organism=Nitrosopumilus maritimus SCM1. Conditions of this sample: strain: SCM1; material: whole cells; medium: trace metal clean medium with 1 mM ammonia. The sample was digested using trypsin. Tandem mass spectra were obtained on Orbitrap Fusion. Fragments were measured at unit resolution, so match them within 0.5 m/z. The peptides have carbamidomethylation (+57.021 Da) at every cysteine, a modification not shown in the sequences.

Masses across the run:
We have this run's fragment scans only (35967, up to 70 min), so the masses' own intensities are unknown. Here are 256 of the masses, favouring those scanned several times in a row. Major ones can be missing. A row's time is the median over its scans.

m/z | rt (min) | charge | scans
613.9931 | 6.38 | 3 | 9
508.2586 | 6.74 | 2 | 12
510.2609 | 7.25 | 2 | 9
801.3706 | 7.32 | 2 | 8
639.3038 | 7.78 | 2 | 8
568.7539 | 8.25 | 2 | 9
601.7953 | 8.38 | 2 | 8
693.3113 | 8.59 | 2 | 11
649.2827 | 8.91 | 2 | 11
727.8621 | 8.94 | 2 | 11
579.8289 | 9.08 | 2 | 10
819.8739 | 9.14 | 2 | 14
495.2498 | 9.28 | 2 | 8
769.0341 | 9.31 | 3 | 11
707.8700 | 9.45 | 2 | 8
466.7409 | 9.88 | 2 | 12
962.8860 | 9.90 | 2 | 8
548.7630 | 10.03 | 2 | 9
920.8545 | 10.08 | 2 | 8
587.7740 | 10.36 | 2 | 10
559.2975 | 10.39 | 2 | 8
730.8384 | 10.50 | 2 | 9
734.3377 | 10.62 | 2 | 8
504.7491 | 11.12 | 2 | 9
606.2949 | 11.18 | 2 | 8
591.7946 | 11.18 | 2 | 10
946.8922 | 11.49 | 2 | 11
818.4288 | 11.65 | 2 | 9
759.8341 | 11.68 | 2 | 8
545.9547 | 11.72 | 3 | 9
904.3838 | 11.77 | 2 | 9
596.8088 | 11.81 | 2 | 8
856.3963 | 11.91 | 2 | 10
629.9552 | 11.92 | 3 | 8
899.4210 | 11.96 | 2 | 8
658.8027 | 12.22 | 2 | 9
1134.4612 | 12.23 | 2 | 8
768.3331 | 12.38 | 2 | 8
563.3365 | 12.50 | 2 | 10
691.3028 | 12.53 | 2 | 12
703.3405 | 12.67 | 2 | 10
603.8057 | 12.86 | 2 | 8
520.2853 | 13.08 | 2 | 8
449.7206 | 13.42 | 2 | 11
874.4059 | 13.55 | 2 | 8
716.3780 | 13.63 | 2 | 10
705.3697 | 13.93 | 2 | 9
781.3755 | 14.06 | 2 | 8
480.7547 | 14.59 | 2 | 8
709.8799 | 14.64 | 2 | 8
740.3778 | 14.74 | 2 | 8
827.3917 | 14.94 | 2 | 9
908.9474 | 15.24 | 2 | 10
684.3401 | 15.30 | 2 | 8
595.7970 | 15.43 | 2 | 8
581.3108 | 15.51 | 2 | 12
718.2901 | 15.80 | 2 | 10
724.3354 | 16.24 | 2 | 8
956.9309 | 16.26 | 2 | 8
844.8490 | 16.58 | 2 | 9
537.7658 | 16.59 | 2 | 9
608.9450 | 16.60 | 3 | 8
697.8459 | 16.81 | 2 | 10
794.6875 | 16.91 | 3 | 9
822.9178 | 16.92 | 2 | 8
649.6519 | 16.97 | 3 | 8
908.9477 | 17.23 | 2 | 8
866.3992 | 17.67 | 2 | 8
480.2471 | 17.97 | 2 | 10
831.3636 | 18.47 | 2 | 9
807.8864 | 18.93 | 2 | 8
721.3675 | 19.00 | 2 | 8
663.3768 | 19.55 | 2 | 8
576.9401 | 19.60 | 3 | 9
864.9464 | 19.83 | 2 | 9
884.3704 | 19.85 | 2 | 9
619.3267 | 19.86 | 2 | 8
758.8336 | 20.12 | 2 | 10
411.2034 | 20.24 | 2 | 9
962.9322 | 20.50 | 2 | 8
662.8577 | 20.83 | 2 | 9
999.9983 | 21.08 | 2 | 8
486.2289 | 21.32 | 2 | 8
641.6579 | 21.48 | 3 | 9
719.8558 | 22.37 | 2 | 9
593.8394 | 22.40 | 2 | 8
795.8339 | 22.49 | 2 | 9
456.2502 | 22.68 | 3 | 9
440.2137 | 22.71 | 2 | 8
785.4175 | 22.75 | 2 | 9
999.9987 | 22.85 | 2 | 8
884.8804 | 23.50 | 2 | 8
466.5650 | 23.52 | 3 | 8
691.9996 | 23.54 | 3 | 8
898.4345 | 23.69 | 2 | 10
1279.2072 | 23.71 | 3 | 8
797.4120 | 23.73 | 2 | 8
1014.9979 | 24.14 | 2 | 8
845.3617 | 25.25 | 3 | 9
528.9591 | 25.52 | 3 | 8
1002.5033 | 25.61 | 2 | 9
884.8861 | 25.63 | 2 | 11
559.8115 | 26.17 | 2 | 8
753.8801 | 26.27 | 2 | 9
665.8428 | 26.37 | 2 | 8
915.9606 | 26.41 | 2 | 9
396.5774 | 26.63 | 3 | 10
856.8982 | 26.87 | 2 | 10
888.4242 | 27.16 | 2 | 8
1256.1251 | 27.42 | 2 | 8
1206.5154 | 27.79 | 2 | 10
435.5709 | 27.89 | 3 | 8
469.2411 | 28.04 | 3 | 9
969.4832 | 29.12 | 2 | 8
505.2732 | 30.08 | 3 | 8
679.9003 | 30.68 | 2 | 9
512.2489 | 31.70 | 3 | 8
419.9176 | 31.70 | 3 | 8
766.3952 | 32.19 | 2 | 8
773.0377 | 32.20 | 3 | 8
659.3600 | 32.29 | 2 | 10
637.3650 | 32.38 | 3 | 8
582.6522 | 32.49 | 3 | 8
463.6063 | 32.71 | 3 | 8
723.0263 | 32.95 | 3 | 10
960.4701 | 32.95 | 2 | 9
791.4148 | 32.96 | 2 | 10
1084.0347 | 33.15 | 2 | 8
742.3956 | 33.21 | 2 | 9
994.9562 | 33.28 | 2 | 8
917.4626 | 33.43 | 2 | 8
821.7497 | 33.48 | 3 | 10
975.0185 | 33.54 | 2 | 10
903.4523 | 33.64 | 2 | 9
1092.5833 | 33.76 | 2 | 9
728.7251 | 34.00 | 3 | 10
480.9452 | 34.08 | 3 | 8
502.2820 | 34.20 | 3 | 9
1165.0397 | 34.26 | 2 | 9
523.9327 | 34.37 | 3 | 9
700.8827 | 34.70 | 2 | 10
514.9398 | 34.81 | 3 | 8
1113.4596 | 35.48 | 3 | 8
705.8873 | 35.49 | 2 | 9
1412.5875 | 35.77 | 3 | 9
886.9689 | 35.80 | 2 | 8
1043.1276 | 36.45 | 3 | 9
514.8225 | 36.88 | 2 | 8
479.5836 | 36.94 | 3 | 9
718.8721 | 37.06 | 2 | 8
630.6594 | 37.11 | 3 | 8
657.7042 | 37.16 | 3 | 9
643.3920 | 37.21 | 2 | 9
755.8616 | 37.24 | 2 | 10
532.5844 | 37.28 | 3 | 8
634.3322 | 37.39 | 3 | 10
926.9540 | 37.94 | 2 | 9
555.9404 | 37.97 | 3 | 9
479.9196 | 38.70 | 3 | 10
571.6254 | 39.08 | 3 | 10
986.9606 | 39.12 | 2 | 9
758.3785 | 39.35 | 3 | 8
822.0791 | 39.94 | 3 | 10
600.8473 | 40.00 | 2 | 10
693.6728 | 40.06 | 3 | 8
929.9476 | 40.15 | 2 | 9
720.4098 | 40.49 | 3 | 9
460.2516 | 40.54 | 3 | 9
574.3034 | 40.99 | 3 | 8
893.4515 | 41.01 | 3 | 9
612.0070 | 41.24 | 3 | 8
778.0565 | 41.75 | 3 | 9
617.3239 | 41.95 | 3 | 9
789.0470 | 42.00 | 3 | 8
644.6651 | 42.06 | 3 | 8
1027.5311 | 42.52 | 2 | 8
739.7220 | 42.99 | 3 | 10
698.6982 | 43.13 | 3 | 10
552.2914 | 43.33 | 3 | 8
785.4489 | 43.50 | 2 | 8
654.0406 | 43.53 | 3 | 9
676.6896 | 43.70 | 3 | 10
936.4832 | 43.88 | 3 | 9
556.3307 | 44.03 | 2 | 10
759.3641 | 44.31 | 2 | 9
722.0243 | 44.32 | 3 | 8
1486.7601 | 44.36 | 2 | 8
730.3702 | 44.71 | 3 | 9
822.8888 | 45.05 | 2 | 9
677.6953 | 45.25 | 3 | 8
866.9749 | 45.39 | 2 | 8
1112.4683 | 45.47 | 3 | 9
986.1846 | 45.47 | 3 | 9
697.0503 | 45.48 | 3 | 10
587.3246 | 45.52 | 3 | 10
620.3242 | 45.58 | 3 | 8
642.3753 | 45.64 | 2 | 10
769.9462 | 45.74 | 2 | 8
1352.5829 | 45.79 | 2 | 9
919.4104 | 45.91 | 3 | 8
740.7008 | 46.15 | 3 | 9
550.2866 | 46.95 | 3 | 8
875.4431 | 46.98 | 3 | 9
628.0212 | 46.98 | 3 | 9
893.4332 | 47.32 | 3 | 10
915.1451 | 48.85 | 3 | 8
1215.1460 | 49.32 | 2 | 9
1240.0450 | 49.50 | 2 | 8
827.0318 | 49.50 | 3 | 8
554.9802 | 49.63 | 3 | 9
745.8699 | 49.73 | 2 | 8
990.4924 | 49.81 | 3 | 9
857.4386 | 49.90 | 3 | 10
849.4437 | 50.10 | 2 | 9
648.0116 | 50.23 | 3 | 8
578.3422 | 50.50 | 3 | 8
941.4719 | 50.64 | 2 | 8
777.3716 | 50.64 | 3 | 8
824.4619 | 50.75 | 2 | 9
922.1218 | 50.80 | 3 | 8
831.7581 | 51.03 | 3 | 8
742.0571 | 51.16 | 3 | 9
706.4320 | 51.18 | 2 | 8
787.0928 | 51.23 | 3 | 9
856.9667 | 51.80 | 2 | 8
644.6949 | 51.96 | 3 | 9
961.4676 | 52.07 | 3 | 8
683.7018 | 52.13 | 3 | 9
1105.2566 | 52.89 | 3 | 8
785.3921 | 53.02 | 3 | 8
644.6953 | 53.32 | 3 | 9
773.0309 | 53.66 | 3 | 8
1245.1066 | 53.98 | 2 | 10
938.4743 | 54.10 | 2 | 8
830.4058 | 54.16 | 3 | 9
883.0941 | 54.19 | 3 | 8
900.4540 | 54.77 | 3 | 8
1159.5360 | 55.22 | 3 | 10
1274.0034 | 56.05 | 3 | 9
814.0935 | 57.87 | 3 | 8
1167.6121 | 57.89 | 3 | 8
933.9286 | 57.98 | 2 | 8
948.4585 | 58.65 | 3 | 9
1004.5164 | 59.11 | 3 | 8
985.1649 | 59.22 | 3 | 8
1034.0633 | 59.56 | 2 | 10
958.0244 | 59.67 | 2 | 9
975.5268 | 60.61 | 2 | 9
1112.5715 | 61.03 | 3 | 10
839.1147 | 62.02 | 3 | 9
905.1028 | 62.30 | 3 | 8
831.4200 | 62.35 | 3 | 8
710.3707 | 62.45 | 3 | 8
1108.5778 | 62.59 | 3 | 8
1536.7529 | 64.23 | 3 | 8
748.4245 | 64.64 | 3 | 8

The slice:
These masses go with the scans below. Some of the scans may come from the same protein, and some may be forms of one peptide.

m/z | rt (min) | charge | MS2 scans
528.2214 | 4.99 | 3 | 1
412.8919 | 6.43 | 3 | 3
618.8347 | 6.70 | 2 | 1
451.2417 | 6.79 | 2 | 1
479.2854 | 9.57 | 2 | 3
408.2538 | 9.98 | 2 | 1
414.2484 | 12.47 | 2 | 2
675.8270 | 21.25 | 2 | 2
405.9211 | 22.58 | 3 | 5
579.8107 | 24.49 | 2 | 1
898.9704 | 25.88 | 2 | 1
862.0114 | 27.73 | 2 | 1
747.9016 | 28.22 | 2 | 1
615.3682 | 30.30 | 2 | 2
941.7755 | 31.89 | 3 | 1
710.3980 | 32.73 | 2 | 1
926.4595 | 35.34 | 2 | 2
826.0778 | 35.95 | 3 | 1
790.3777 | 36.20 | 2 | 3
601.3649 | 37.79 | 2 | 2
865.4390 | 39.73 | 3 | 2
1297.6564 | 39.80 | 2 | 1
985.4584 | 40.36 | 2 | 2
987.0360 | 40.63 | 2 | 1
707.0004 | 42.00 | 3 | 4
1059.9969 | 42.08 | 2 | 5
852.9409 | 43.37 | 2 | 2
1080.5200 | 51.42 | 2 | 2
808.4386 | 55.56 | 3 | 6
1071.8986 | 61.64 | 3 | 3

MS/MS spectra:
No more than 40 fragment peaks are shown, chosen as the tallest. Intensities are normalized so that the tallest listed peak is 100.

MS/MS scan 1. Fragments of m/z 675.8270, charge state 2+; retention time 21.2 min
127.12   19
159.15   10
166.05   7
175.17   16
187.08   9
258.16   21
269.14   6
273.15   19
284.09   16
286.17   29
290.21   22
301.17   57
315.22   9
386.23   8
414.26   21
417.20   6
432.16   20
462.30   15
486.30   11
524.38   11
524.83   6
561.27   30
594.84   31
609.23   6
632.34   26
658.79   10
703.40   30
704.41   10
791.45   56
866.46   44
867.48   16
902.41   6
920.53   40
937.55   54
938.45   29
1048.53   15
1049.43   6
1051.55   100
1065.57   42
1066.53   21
Peptide call: VWQAYAAVGDDR
Estimated confidence: high
Protein: GMP synthase [glutamine-hydrolyzing] (guaA, A9A5Z1)
Fragment assignments:
  159.15 W immonium
  175.17 y1
  258.16 a2
  269.14 b2-NH3
  273.15 y2-NH3
  286.17 b2
  290.21 y2
  386.23 a3
  414.26 b3
  462.30 y4
  524.38 y10-H2O++
  561.27 y5
  632.34 y6
  703.40 y7
  704.41 y7 M+1
  866.46 y8
  867.48 y8 M+1
  937.55 y9
  938.45 y9 M+1
  1048.53 y10-NH3
  1049.43 y10-NH3 M+1
  1065.57 y10
  1066.53 y10 M+1

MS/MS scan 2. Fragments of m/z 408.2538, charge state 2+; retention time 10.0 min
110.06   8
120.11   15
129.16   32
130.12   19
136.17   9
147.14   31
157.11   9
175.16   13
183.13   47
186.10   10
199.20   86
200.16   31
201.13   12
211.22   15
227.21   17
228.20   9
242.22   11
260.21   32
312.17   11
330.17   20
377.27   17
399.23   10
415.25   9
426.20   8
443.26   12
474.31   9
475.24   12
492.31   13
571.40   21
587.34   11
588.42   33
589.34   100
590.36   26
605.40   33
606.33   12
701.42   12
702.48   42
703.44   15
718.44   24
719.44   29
Peptide call: ILGSGQIK
Estimated confidence: high
Protein: Elongation factor Tu domain 2 protein (Nmar_0961, A9A2E6)
Fragment assignments:
  129.16 y1-H2O
  147.14 y1
  199.20 a2
  227.21 b2
  242.22 y2-H2O
  260.21 y2
  399.23 precursor-H2O++
  589.34 y6
  590.36 y6 M+1
  702.48 y7
  703.44 y7 M+1

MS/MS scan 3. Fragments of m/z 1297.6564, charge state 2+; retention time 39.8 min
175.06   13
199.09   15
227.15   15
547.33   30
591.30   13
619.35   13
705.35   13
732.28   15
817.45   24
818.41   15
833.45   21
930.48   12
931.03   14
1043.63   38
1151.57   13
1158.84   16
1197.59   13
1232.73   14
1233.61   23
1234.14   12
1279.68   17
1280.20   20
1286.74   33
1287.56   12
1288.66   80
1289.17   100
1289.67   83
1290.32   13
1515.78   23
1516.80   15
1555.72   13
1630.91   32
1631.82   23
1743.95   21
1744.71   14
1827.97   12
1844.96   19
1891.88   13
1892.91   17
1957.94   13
Peptide call: EYGSSLLTIDNDKDLLNGVGESVR
Estimated confidence: high
Protein: GMP synthase [glutamine-hydrolyzing] (guaA, A9A5Z1)
Fragment assignments:
  175.06 y1
  547.33 y5
  619.35 b6-H2O
  732.28 b7-H2O
  817.45 y8
  818.41 y8 M+1
  833.45 b8-H2O
  930.48 y9
  1043.63 y10
  1151.57 y22++
  1158.84 y11
  1233.61 y23++
  1286.74 y12
  1287.56 y12 M+1
  1288.66 precursor-H2O++
  1515.78 y14
  1516.80 y14 M+1
  1630.91 y15
  1631.82 y15 M+1
  1743.95 y16
  1827.97 y17-NH3
  1844.96 y17
  1891.88 b17
  1892.91 b17 M+1
  1957.94 y18

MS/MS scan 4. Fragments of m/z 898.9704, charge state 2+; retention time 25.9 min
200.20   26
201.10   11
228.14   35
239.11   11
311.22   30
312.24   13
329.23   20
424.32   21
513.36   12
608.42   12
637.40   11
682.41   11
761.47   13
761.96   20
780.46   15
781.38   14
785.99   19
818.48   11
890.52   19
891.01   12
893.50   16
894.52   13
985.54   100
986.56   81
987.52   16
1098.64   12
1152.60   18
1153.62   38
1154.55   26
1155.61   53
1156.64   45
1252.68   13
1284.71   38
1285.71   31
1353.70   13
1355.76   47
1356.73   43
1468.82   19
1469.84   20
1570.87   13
Peptide call: NLTLAEGLPNHYEAVR
Estimated confidence: high
Protein: Histidinol dehydrogenase (Nmar_1558, A9A5X6)
Fragment assignments:
  200.20 a2
  228.14 b2
  311.22 b3-H2O
  329.23 b3
  424.32 b4-H2O
  513.36 b5
  637.40 y5
  682.41 b7-NH3
  985.54 y8
  1098.64 y9
  1155.61 y10
  1156.64 y10 M+1
  1284.71 y11
  1285.71 y11 M+1
  1355.76 y12
  1356.73 y12 M+1
  1468.82 y13
  1469.84 y13 M+1

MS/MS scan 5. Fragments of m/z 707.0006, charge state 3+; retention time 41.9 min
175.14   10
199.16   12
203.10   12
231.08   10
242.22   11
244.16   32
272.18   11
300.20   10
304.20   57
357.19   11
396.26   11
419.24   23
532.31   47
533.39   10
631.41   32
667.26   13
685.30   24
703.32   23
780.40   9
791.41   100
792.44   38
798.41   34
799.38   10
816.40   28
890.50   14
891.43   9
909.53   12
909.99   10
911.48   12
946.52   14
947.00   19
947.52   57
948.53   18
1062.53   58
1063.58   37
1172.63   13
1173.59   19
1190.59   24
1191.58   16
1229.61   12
Peptide call: TECGPGTILQDGVCVLDER
Estimated confidence: high
Protein: Uncharacterized protein (Nmar_1257, A9A1H4)
Fragment assignments:
  175.14 y1
  203.10 a2
  231.08 b2
  304.20 y2
  396.26 y6++
  419.24 y3
  532.31 y4
  533.39 y4 M+1
  631.41 y5
  685.30 b7-H2O
  703.32 b7
  791.41 y6
  792.44 y6 M+1
  798.41 b8-H2O
  799.38 b8-H2O M+1
  816.40 b8
  890.50 y7
  891.43 y7 M+1
  911.48 b9-H2O
  947.52 y8
  948.53 y8 M+1
  1062.53 y9
  1063.58 y9 M+1
  1172.63 b11
  1173.59 y10-NH3
  1190.59 y10
  1191.58 y10 M+1
  1229.61 b12

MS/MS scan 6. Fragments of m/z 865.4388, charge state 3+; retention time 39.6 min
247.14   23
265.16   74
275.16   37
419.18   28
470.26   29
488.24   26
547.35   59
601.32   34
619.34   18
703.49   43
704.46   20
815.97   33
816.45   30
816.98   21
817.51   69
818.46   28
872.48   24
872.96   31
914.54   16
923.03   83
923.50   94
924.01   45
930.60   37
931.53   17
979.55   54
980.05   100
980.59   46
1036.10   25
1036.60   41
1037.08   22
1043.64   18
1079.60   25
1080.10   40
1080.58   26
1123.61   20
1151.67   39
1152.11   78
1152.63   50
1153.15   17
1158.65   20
Same neutral mass as scan 3, in a different charge state and at about the same time. Recurring here: that scan's y5, y8, y9, y10, y11 and y22++.
Peptide call: EYGSSLLTIDNDKDLLNGVGESVR
Estimated confidence: high
Protein: GMP synthase [glutamine-hydrolyzing] (guaA, A9A5Z1)
Fragment assignments:
  265.16 a2
  275.16 b2-H2O
  419.18 b4-H2O
  547.35 y5
  619.34 b6-H2O
  703.49 y7
  704.46 y7 M+1
  815.97 y15++
  817.51 y8
  818.46 y8 M+1
  872.48 y16++
  923.03 y17++
  930.60 y9
  931.53 y9 M+1
  979.55 y18++
  1036.10 y19++
  1043.64 y10
  1079.60 b10 or y20++
  1151.67 y22++
  1158.65 y11

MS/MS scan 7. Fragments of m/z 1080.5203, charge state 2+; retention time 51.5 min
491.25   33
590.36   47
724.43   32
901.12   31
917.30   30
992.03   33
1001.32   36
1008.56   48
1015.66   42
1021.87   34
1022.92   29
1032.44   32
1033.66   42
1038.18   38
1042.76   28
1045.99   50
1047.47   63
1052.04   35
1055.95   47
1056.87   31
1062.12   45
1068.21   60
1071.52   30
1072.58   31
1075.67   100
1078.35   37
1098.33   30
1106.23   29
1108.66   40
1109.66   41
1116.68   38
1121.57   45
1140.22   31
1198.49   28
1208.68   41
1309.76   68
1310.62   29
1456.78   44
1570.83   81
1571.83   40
Peptide call: DNFNVNFTSINAVDSFLDK
Estimated confidence: high
Protein: GMP synthase [glutamine-hydrolyzing] (guaA, A9A5Z1)
Fragment assignments:
  491.25 b4
  590.36 b5
  724.43 y6
  1008.56 y9
  1071.52 precursor-H2O++
  1121.57 y10
  1208.68 y11
  1309.76 y12
  1310.62 y12 M+1
  1456.78 y13
  1570.83 y14
  1571.83 y14 M+1

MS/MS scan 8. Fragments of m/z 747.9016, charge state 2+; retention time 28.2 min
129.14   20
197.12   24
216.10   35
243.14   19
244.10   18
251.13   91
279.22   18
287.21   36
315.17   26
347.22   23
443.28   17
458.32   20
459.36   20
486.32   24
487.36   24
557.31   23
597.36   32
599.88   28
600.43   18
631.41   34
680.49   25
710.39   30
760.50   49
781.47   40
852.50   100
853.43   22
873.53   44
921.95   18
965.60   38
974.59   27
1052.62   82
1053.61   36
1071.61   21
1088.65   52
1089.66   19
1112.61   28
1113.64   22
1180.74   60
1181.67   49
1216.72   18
Peptide call: TGGVQSIAALTYGTR
Estimated confidence: high
Protein: Histidinol dehydrogenase (Nmar_1558, A9A5X6)
Fragment assignments:
  216.10 b3
  287.21 a4
  315.17 b4
  443.28 b5
  597.36 y5
  710.39 y6
  781.47 y7
  852.50 y8
  853.43 y8 M+1
  965.60 y9
  1052.62 y10
  1053.61 y10 M+1
  1180.74 y11
  1181.67 y11 M+1

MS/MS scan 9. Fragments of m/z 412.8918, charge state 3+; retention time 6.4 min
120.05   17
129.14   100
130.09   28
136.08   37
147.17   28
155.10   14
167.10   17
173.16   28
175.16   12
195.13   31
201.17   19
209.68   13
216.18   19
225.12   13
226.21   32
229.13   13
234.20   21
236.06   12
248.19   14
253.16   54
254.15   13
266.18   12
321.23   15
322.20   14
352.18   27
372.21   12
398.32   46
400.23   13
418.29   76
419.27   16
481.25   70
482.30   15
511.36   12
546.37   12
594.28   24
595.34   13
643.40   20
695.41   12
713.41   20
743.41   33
Peptide call: DHVEIPKPSSK
Estimated confidence: high
Protein: Small ribosomal subunit protein eS27 (rps27e, A9A5Z8)
Fragment assignments:
  129.14 y1-H2O
  147.17 y1
  216.18 y2-H2O
  225.12 a2
  234.20 y2
  253.16 b2
  321.23 y3
  352.18 b3
  400.23 y4-H2O
  418.29 y4
  419.27 y4 M+1
  481.25 b4
  482.30 b4 M+1
  546.37 y5
  594.28 b5
  595.34 b5 M+1
  643.40 y6

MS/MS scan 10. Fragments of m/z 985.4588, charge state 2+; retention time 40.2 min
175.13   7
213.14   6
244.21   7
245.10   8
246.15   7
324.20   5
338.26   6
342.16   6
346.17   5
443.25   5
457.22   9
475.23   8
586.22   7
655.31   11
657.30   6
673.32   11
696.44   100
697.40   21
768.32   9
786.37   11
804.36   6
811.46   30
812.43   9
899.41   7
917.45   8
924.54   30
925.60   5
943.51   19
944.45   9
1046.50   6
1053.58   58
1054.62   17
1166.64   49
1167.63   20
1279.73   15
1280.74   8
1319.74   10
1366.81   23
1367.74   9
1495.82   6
Peptide call: ETEDESLLEIDPNFYR
Estimated confidence: high
Protein: Gins51 C-terminal domain-containing protein (Nmar_1789, A9A3Y5)
Fragment assignments:
  175.13 y1
  213.14 b2-H2O
  338.26 y2
  342.16 b3-H2O
  457.22 b4-H2O
  475.23 b4
  586.22 b5-H2O
  673.32 b6-H2O
  696.44 y5
  697.40 y5 M+1
  786.37 b7-H2O
  804.36 b7
  811.46 y6
  812.43 y6 M+1
  899.41 b8-H2O
  917.45 b8
  924.54 y7
  925.60 y7 M+1
  1046.50 b9
  1053.58 y8
  1054.62 y8 M+1
  1166.64 y9
  1167.63 y9 M+1
  1279.73 y10
  1280.74 y10 M+1
  1366.81 y11
  1367.74 y11 M+1
  1495.82 y12

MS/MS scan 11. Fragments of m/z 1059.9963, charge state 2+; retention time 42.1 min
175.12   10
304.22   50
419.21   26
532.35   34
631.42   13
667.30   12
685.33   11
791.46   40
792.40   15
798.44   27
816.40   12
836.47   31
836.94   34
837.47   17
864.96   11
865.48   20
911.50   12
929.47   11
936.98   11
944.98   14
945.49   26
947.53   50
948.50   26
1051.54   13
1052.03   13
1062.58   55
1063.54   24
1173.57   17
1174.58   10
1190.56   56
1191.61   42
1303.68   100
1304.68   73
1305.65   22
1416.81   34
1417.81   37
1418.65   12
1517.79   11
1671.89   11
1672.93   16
Same neutral mass as scan 5, at another charge and at about the same time. Recurring here: scan 5's y2, y3, y4, y5, y6, y8, y9 and y10.
Peptide call: TECGPGTILQDGVCVLDER
Estimated confidence: high
Protein: Uncharacterized protein (Nmar_1257, A9A1H4)
Fragment assignments:
  175.12 y1
  304.22 y2
  419.21 y3
  532.35 y4
  631.42 y5
  685.33 b7-H2O
  791.46 y6
  792.40 y6 M+1
  798.44 b8-H2O
  816.40 b8
  836.47 y15++
  864.96 y16++
  911.50 b9-H2O
  929.47 b9
  944.98 y17++
  947.53 y8
  948.50 y8 M+1
  1062.58 y9
  1063.54 y9 M+1
  1173.57 y10-NH3
  1174.58 y10-NH3 M+1
  1190.56 y10
  1191.61 y10 M+1
  1303.68 y11
  1304.68 y11 M+1
  1416.81 y12
  1417.81 y12 M+1
  1517.79 y13
  1671.89 y15
  1672.93 a16

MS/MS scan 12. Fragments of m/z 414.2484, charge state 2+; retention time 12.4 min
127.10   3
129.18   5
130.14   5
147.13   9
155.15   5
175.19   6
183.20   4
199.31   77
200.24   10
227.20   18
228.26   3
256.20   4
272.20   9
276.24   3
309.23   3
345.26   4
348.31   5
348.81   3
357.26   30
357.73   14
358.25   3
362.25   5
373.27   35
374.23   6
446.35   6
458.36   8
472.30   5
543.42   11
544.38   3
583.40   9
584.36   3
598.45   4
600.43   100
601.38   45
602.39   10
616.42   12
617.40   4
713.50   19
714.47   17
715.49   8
Peptide call: ILEVPEK
Estimated confidence: high
Protein: GMP synthase [glutamine-hydrolyzing] (guaA, A9A5Z1)
Fragment assignments:
  129.18 y1-H2O
  147.13 y1
  199.31 a2
  227.20 b2
  276.24 y2
  357.73 y6++
  373.27 y3
  374.23 y3 M+1
  472.30 y4
  583.40 y5-H2O
  601.38 y5
  602.39 y5 M+1
  714.47 y6
  715.49 y6 M+1

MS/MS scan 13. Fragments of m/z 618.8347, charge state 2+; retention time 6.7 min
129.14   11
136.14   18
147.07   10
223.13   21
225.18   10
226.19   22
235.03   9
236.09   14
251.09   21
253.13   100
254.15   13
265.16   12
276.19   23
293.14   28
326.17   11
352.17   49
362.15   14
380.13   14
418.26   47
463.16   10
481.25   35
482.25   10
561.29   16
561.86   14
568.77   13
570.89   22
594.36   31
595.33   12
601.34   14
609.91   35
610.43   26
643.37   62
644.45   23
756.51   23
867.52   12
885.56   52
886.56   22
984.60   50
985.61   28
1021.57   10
Same neutral mass as scan 9, at another charge and at about the same time. Recurring here: scan 9's b2, b3, b4, b5, y1, y4 and y6.
Peptide call: DHVEIPKPSSK
Estimated confidence: high
Protein: Small ribosomal subunit protein eS27 (rps27e, A9A5Z8)
Fragment assignments:
  129.14 y1-H2O
  147.07 y1
  225.18 a2
  235.03 b2-H2O
  236.09 b2-NH3
  253.13 b2
  352.17 b3
  418.26 y4
  463.16 b4-H2O
  481.25 b4
  482.25 b4 M+1
  561.29 y10++
  594.36 b5
  595.33 b5 M+1
  609.91 precursor-H2O++
  643.37 y6
  644.45 y6 M+1
  756.51 y7
  867.52 y8-H2O
  885.56 y8
  886.56 y8 M+1
  984.60 y9
  985.61 y9 M+1

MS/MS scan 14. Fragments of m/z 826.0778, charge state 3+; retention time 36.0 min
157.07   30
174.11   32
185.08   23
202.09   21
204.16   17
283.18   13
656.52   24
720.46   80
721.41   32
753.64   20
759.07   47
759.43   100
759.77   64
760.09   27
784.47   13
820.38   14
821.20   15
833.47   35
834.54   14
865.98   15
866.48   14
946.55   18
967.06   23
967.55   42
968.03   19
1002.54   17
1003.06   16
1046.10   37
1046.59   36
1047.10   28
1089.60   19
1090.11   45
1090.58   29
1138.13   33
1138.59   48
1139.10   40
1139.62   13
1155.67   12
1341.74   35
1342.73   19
Peptide call: NSPSSASDYLLGSNHILPTNGFGK
Estimated confidence: high
Protein: Histidinol dehydrogenase (Nmar_1558, A9A5X6)
Fragment assignments:
  174.11 a2
  185.08 b2-NH3
  202.09 b2
  204.16 y2
  720.46 y7
  721.41 y7 M+1
  759.43 y22+++
  784.47 y15++
  820.38 precursor-H2O+++
  833.47 y8
  834.54 y8 M+1
  865.98 y16++
  946.55 y9
  967.06 y18++
  1002.54 y19++
  1046.10 y20++
  1089.60 y21++
  1138.13 y22++
  1341.74 y13
  1342.73 y13 M+1

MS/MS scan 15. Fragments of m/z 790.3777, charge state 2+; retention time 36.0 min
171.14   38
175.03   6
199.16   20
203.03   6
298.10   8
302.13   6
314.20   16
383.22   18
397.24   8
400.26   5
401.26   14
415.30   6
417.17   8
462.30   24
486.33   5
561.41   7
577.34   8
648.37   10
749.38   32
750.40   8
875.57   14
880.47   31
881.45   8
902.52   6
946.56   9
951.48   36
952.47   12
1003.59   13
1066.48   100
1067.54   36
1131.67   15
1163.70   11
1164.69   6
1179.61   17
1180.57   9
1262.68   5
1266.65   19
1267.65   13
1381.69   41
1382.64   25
Peptide call: VVDSIDAMTADWTR
Estimated confidence: high
Protein: GMP synthase [glutamine-hydrolyzing] (guaA, A9A5Z1)
Fragment assignments:
  171.14 a2
  175.03 y1
  199.16 b2
  314.20 b3
  383.22 b4-H2O
  401.26 b4
  462.30 y3
  486.33 a5
  577.34 y4
  648.37 y5
  749.38 y6
  750.40 y6 M+1
  880.47 y7
  881.45 y7 M+1
  951.48 y8
  952.47 y8 M+1
  1003.59 b10
  1066.48 y9
  1067.54 y9 M+1
  1179.61 y10
  1180.57 y10 M+1
  1266.65 y11
  1267.65 y11 M+1
  1381.69 y12
  1382.64 y12 M+1

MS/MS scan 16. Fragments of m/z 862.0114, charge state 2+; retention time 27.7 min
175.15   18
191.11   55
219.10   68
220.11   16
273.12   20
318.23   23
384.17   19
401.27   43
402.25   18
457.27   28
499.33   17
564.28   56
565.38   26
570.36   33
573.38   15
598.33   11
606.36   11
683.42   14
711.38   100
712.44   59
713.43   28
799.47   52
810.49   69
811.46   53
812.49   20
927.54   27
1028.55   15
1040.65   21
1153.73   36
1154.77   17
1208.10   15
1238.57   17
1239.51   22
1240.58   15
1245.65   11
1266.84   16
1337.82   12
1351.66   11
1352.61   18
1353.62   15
Peptide call: SGQIAIILKPESPTIR
Estimated confidence: high
Protein: Elongation factor Tu domain 2 protein (Nmar_0961, A9A2E6)
Fragment assignments:
  175.15 y1
  273.12 b3
  457.27 b5
  570.36 b6
  573.38 y5
  683.42 b7
  799.47 y7
  927.54 y8
  1040.65 y9
  1153.73 y10
  1154.77 y10 M+1
  1266.84 y11
  1337.82 y12

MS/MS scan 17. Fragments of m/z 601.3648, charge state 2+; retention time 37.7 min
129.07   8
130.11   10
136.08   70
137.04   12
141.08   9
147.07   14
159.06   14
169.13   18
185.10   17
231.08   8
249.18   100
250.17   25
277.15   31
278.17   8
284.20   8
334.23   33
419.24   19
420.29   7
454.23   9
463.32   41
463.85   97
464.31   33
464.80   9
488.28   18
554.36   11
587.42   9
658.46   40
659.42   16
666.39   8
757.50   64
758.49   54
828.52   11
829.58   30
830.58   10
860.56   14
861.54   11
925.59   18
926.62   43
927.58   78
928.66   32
Peptide call: LYPAGIDVLIK
Estimated confidence: high
Protein: Elongation factor Tu domain 2 protein (Nmar_0961, A9A2E6)
Fragment assignments:
  129.07 y1-H2O
  130.11 y1-NH3
  136.08 Y immonium
  147.07 y1
  249.18 a2
  277.15 b2
  463.32 y9++
  587.42 y5
  757.50 y7
  828.52 y8
  829.58 b8
  830.58 b8 M+1
  925.59 y9

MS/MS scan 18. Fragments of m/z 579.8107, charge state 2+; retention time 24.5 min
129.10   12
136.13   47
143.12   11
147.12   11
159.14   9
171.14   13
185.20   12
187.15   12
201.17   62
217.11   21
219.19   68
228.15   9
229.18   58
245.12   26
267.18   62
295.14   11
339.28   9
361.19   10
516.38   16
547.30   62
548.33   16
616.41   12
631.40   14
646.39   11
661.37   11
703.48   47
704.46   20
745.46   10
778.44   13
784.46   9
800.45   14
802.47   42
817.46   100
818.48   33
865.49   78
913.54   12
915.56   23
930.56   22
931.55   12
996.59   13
Relative to scan 6, this peptide measures about 1435.69 Da lighter. Recurring here: that scan's y5, y7, y8 and y9.
Peptide call: DLLNGVGESVR
Estimated confidence: high
Protein: GMP synthase [glutamine-hydrolyzing] (guaA, A9A5Z1)
Fragment assignments:
  201.17 a2
  229.18 b2
  361.19 y3
  547.30 y5
  548.33 y5 M+1
  646.39 y6
  703.48 y7
  704.46 y7 M+1
  800.45 y8-NH3
  817.46 y8
  818.48 y8 M+1
  913.54 y9-NH3
  930.56 y9
  931.55 y9 M+1

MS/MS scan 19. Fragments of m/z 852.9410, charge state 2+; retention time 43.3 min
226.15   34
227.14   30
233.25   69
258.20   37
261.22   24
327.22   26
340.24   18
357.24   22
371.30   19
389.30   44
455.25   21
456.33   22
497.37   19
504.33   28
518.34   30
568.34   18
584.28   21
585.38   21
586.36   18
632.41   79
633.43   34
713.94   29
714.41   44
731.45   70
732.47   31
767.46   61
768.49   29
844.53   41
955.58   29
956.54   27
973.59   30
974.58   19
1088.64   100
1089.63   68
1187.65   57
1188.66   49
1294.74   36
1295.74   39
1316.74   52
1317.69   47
Peptide call: FLQEVDEIVGADLEK
Estimated confidence: high
Protein: Gins51 C-terminal domain-containing protein (Nmar_1789, A9A3Y5)
Fragment assignments:
  233.25 a2
  258.20 y2-H2O
  261.22 b2
  357.24 y7-H2O++
  371.30 b3-H2O or y3-H2O
  389.30 y3 or b3
  504.33 y4
  518.34 b4
  585.38 y11-H2O++
  632.41 y6
  633.43 y6 M+1
  713.94 y13-H2O++
  714.41 b6-H2O
  731.45 y7
  844.53 y8
  955.58 y9-H2O
  973.59 y9
  974.58 b8
  1088.64 y10
  1089.63 y10 M+1
  1187.65 y11
  1188.66 y11 M+1
  1316.74 y12
  1317.69 y12 M+1

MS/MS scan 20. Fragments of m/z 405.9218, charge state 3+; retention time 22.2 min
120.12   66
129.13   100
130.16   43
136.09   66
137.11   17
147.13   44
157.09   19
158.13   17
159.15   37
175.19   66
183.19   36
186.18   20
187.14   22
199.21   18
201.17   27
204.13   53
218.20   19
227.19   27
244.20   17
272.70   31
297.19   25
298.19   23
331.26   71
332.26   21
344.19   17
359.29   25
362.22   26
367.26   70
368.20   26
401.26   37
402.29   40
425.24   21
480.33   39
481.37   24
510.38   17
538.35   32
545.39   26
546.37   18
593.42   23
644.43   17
Peptide call: IKNPGLILYGK
Estimated confidence: high
Protein: Histidinol dehydrogenase (Nmar_1558, A9A5X6)
Fragment assignments:
  129.13 y1-H2O
  136.09 Y immonium
  147.13 y1
  186.18 y2-H2O
  187.14 y2-NH3
  204.13 y2
  227.19 b4++
  297.19 y5++
  367.26 y3
  425.24 b8++ or a4
  480.33 y4
  510.38 b5
  593.42 y5

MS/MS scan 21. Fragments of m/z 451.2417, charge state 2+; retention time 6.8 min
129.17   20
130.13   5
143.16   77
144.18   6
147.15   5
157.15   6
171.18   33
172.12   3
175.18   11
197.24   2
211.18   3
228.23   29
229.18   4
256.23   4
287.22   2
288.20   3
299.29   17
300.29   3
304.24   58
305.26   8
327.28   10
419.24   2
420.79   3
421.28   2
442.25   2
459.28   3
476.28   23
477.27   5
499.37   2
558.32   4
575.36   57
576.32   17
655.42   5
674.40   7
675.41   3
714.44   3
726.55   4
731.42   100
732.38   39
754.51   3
Peptide call: AVGVVGDER
Estimated confidence: high
Protein: GMP synthase [glutamine-hydrolyzing] (guaA, A9A5Z1)
Fragment assignments:
  143.16 a2
  157.15 y1-H2O
  171.18 b2
  175.18 y1
  228.23 b3
  287.22 y2-NH3
  288.20 y5++
  299.29 a4
  304.24 y2
  327.28 b4
  419.24 y3
  442.25 precursor-H2O++
  459.28 y4-NH3
  476.28 y4
  477.27 y4 M+1
  558.32 y5-NH3
  575.36 y5
  576.32 y5 M+1
  674.40 y6
  675.41 y6 M+1
  714.44 y7-NH3
  731.42 y7
  732.38 y7 M+1

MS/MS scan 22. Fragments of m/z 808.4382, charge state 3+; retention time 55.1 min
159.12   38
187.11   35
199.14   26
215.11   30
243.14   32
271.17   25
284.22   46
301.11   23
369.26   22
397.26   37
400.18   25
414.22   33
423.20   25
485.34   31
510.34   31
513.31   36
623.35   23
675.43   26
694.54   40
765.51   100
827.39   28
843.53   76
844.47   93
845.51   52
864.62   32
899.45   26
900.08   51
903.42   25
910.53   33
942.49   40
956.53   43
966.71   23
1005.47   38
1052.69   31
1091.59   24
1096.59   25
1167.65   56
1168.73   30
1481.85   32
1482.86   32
Peptide call: IEGNVLCGVSGGIDSTVAALLIHK
Estimated confidence: high
Protein: GMP synthase [glutamine-hydrolyzing] (guaA, A9A5Z1)
Fragment assignments:
  199.14 y3++
  215.11 a2
  243.14 b2
  284.22 y2
  397.26 y3
  414.22 b4
  485.34 a5
  510.34 y4
  513.31 b5
  623.35 y5
  694.54 y6
  765.51 y7
  843.53 b8
  864.62 y8
  899.45 y18++
  942.49 b9
  1005.47 y20++
  1052.69 y10
  1091.59 y22++
  1167.65 y11
  1168.73 y11 M+1
  1481.85 y15
  1482.86 y15 M+1

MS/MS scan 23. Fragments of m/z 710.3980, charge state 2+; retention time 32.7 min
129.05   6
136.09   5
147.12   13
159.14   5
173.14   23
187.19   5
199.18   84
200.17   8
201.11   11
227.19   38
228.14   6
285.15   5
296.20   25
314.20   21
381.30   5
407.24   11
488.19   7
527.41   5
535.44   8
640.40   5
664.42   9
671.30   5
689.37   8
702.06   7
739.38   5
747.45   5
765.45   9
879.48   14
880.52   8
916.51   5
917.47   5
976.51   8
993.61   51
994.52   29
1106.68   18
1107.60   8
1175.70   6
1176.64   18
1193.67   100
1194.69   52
Peptide call: IISINNTEQFLK
Estimated confidence: high
Protein: Histidinol dehydrogenase (Nmar_1558, A9A5X6)
Fragment assignments:
  129.05 y1-H2O
  147.12 y1
  199.18 a2
  227.19 b2
  296.20 b3-H2O
  314.20 b3
  407.24 y3
  535.44 y4
  664.42 y5
  739.38 b7-NH3
  747.45 y6-H2O
  765.45 y6
  879.48 y7
  880.52 y7 M+1
  976.51 y8-NH3
  993.61 y8
  994.52 y8 M+1
  1106.68 y9
  1107.60 y9 M+1
  1175.70 y10-H2O
  1176.64 y10-NH3
  1193.67 y10
  1194.69 y10 M+1

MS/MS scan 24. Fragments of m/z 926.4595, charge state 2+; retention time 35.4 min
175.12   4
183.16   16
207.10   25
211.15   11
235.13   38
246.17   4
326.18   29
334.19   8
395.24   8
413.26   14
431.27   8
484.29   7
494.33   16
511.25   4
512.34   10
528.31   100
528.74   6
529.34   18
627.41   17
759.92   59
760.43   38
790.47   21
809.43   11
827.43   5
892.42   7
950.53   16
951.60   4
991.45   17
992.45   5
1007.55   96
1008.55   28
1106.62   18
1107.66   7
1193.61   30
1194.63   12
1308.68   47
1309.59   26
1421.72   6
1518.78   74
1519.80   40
Peptide call: SFVPIDSVGCYVPGGAAR
Estimated confidence: high
Protein: Histidinol dehydrogenase (Nmar_1558, A9A5X6)
Fragment assignments:
  175.12 y1
  207.10 a2
  235.13 b2
  246.17 y2
  334.19 b3
  413.26 b4-H2O or y5-H2O
  511.25 y6-NH3
  528.31 y6
  627.41 y7
  759.92 y15++
  790.47 y8
  809.43 y16++
  827.43 b8-H2O
  950.53 y9
  951.60 y9 M+1
  1007.55 y10
  1008.55 y10 M+1
  1106.62 y11
  1107.66 y11 M+1
  1193.61 y12
  1194.63 y12 M+1
  1308.68 y13
  1309.59 y13 M+1
  1518.78 y15
  1519.80 y15 M+1

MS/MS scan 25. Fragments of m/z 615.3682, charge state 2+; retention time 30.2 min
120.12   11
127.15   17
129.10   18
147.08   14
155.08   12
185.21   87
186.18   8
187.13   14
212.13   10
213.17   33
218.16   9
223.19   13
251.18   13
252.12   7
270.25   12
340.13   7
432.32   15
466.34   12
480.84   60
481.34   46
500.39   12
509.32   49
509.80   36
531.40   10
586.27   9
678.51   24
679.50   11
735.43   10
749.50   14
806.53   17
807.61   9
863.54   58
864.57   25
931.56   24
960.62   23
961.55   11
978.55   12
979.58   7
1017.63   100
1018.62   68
Peptide call: IVGPGGAFVTLAK
Estimated confidence: high
Protein: Histidinol dehydrogenase (Nmar_1558, A9A5X6)
Fragment assignments:
  120.12 F immonium
  129.10 y1-H2O
  147.08 y1
  185.21 a2
  213.17 b2
  218.16 y2
  270.25 b3
  340.13 y6++
  432.32 y4
  480.84 y10++
  481.34 b6
  500.39 y11-H2O++
  509.32 y11++
  531.40 y5
  678.51 y6
  679.50 y6 M+1
  749.50 y7
  806.53 y8
  807.61 y8 M+1
  863.54 y9
  864.57 y9 M+1
  960.62 y10
  961.55 y10 M+1
  1017.63 y11
  1018.62 y11 M+1

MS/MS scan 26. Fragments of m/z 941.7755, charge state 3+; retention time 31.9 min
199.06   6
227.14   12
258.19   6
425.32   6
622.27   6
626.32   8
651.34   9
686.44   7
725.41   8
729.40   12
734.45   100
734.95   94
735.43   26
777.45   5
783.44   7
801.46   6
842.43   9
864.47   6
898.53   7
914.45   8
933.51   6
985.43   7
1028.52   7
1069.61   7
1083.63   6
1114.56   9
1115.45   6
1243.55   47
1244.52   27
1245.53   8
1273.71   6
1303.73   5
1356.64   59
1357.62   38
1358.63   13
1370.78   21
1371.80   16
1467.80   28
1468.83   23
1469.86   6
Peptide call: AWMSHGDEAEEIPPGFQVIGHTESAK
Estimated confidence: fairly high
Protein: GMP synthase [glutamine-hydrolyzing] (guaA, A9A5Z1)
Fragment assignments:
  258.19 b2
  622.27 b11++
  725.41 y14-H2O++
  729.40 y7
  734.45 y14++
  783.44 y22+++
  842.43 y8
  914.45 b8
  985.43 b9
  1069.61 y10
  1114.56 b10
  1115.45 b10 M+1
  1243.55 b11
  1244.52 b11 M+1
  1273.71 y12
  1303.73 b24++
  1356.64 b12
  1357.62 b12 M+1
  1370.78 y13
  1371.80 y13 M+1
  1467.80 y14
  1468.83 y14 M+1

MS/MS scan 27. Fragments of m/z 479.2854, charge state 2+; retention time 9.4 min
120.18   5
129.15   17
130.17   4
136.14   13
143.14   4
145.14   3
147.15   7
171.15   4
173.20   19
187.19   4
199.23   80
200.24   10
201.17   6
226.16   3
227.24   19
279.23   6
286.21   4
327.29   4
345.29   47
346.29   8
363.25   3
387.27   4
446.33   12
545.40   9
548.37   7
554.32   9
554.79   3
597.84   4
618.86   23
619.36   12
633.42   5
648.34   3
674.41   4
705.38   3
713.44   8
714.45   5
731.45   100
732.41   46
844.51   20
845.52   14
Peptide call: IIGEVTPTK
Estimated confidence: high
Protein: GMP synthase [glutamine-hydrolyzing] (guaA, A9A5Z1)
Fragment assignments:
  129.15 y1-H2O
  147.15 y1
  199.23 a2
  227.24 b2
  327.29 y3-H2O
  345.29 y3
  446.33 y4
  545.40 y5
  674.41 y6
  713.44 y7-H2O
  731.45 y7
  732.41 y7 M+1
  844.51 y8
  845.52 y8 M+1

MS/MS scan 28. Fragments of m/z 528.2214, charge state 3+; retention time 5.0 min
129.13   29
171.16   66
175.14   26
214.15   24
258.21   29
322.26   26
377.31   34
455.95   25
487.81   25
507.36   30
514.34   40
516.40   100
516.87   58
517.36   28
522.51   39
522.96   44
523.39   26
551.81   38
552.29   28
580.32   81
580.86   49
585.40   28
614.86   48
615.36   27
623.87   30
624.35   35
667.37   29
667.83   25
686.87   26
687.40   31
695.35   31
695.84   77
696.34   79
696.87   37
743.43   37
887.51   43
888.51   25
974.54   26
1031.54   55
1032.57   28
Peptide call: CGHGPQNHDEEFR
Estimated confidence: fairly high
Protein: Uncharacterized protein (Nmar_0112, A9A151)
Fragment assignments:
  175.14 y1
  322.26 y2
  455.95 y11+++
  522.51 precursor-H2O+++
  580.32 y4
  614.86 y10++
  695.35 y5

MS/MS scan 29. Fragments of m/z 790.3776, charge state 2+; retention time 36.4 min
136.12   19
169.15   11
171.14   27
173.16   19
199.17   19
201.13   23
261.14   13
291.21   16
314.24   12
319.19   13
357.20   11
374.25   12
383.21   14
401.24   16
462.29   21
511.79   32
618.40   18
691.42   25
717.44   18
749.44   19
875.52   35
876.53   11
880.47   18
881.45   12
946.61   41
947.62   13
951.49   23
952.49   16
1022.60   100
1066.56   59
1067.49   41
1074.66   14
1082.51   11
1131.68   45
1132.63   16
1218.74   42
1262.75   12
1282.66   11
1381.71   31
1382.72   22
Same precursor as scan 15 and at about the same time. The peaks in common include that scan's b3, b4, y3, y6, y7, y8, y9 and y12.
Peptide call: VVDSIDAMTADWTR
Estimated confidence: high
Protein: GMP synthase [glutamine-hydrolyzing] (guaA, A9A5Z1)
Fragment assignments:
  171.14 a2
  199.17 b2
  314.24 b3
  383.21 b4-H2O
  401.24 b4
  462.29 y3
  691.42 y12++
  749.44 y6
  880.47 y7
  881.45 y7 M+1
  951.49 y8
  952.49 y8 M+1
  1066.56 y9
  1067.49 y9 M+1
  1381.71 y12
  1382.72 y12 M+1

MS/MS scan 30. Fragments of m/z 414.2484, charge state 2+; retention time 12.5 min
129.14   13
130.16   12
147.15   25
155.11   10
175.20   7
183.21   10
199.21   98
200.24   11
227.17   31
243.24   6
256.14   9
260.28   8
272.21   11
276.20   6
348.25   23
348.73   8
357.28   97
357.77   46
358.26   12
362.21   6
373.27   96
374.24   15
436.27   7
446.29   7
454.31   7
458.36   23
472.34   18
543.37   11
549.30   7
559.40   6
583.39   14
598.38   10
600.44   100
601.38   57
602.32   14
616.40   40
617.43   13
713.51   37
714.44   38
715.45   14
Same precursor as scan 12 and at about the same time. Recurring here: that scan's b2, y1, y2, y3, y4, y5, y6 and y6++.
Peptide call: ILEVPEK
Estimated confidence: high
Protein: GMP synthase [glutamine-hydrolyzing] (guaA, A9A5Z1)
Fragment assignments:
  129.14 y1-H2O
  147.15 y1
  199.21 a2
  227.17 b2
  276.20 y2
  348.73 y6-H2O++
  357.77 y6++
  373.27 y3
  374.24 y3 M+1
  454.31 y4-H2O
  472.34 y4
  583.39 y5-H2O
  601.38 y5
  602.32 y5 M+1
  714.44 y6
  715.45 y6 M+1

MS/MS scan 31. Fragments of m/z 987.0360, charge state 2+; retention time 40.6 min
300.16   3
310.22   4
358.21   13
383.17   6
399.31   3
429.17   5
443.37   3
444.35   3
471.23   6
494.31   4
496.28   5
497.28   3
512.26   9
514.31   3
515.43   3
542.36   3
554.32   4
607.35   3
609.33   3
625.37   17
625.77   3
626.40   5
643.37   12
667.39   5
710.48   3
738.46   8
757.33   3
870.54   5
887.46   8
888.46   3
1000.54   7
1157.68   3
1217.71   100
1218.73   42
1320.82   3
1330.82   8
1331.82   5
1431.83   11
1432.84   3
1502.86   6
Peptide call: IEDIATIPYENAQALIAK
Estimated confidence: fairly high
Protein: Gins51 C-terminal domain-containing protein (Nmar_1789, A9A3Y5)
Fragment assignments:
  358.21 b3
  443.37 a4
  444.35 y4
  471.23 b4
  514.31 a5
  515.43 y5
  542.36 b5
  609.33 y11++
  625.37 b6-H2O
  643.37 b6 or y6
  738.46 b7-H2O
  1217.71 y11
  1218.73 y11 M+1
  1431.83 y13
  1432.84 y13 M+1
  1502.86 y14

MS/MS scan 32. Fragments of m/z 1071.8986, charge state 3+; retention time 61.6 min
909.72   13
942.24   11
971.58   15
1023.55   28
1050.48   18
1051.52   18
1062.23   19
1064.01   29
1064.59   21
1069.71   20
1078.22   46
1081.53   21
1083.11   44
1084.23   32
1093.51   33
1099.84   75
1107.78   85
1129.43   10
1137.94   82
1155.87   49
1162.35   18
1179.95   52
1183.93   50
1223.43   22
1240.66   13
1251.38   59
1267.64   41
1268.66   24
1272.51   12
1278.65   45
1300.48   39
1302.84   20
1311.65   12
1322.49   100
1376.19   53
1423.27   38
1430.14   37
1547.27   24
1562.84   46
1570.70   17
Peptide call: IVVVSPPNSSGNIDPLTIVAADLCGATEIYK
Estimated confidence: low
Protein: Histidinol dehydrogenase (Nmar_1558, A9A5X6), if the peptide is right
Fragment assignments:
  1240.66 y11
  1311.65 y12

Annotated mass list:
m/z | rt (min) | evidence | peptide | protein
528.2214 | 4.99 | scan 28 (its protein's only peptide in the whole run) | CGHGPQNHDEEFR | Uncharacterized protein (A9A151) (rests on one peptide)
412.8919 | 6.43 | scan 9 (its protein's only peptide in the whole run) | DHVEIPKPSSK | rps27e (rests on one peptide)
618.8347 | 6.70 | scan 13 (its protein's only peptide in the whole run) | DHVEIPKPSSK | rps27e (rests on one peptide)
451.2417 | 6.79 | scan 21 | AVGVVGDER | guaA
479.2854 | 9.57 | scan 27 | IIGEVTPTK | guaA
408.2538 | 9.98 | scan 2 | ILGSGQIK | Elongation factor Tu domain 2 protein (A9A2E6)
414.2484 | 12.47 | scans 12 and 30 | ILEVPEK | guaA
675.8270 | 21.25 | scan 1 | VWQAYAAVGDDR | guaA
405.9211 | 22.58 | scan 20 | IKNPGLILYGK | Histidinol dehydrogenase (A9A5X6)
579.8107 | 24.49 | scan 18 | DLLNGVGESVR | guaA
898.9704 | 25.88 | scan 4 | NLTLAEGLPNHYEAVR | Histidinol dehydrogenase (A9A5X6)
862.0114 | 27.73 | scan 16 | SGQIAIILKPESPTIR | Elongation factor Tu domain 2 protein (A9A2E6)
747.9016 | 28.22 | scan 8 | TGGVQSIAALTYGTR | Histidinol dehydrogenase (A9A5X6)
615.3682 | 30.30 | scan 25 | IVGPGGAFVTLAK | Histidinol dehydrogenase (A9A5X6)
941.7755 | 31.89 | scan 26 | AWMSHGDEAEEIPPGFQVIGHTESAK | guaA
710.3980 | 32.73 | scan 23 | IISINNTEQFLK | Histidinol dehydrogenase (A9A5X6)
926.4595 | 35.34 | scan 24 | SFVPIDSVGCYVPGGAAR | Histidinol dehydrogenase (A9A5X6)
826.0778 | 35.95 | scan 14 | NSPSSASDYLLGSNHILPTNGFGK | Histidinol dehydrogenase (A9A5X6)
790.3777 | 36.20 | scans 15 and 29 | VVDSIDAMTADWTR | guaA
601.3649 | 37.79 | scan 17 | LYPAGIDVLIK | Elongation factor Tu domain 2 protein (A9A2E6)
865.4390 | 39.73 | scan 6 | EYGSSLLTIDNDKDLLNGVGESVR | guaA
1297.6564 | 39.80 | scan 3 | EYGSSLLTIDNDKDLLNGVGESVR | guaA
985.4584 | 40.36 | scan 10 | ETEDESLLEIDPNFYR | Gins51 C-terminal domain-containing protein (A9A3Y5)
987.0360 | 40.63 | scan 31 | IEDIATIPYENAQALIAK | Gins51 C-terminal domain-containing protein (A9A3Y5)
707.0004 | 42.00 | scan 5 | TECGPGTILQDGVCVLDER | Uncharacterized protein (A9A1H4)
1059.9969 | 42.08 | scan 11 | TECGPGTILQDGVCVLDER | Uncharacterized protein (A9A1H4)
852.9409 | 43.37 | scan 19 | FLQEVDEIVGADLEK | Gins51 C-terminal domain-containing protein (A9A3Y5)
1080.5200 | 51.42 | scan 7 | DNFNVNFTSINAVDSFLDK | guaA
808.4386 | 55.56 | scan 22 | IEGNVLCGVSGGIDSTVAALLIHK | guaA
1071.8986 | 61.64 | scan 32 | IVVVSPPNSSGNIDPLTIVAADLCGATEIYK (uncertain) | Histidinol dehydrogenase (A9A5X6), if the peptide is right

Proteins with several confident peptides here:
- Scans 1, 3, 6, 7, 12, 15, 18, 21, 22, 26, 27, 29 and 30: 10 peptides of GMP synthase [glutamine-hydrolyzing] (guaA, A9A5Z1). These scans cover residues 100-149, 209-232, 262-280, 372-378, 394-402, 426-446 and 456-469 of its 507 residues.
- Scans 2, 16 and 17: 3 peptides of Elongation factor Tu domain 2 protein (Nmar_0961, A9A2E6). These scans cover residues 174-184 and 283-306 of its 306 residues.
- Scans 4, 8, 14, 20, 23, 24 and 25: 7 peptides of Histidinol dehydrogenase (Nmar_1558, A9A5X6). These scans cover residues 3-14, 112-129, 180-194, 202-214, 334-368 and 401-416 of its 420 residues. Scan 32 may belong here too.
- Scans 10, 19 and 31: 3 peptides of Gins51 C-terminal domain-containing protein (Nmar_1789, A9A3Y5). These scans cover residues 19-34, 138-152 and 158-175 of its 185 residues.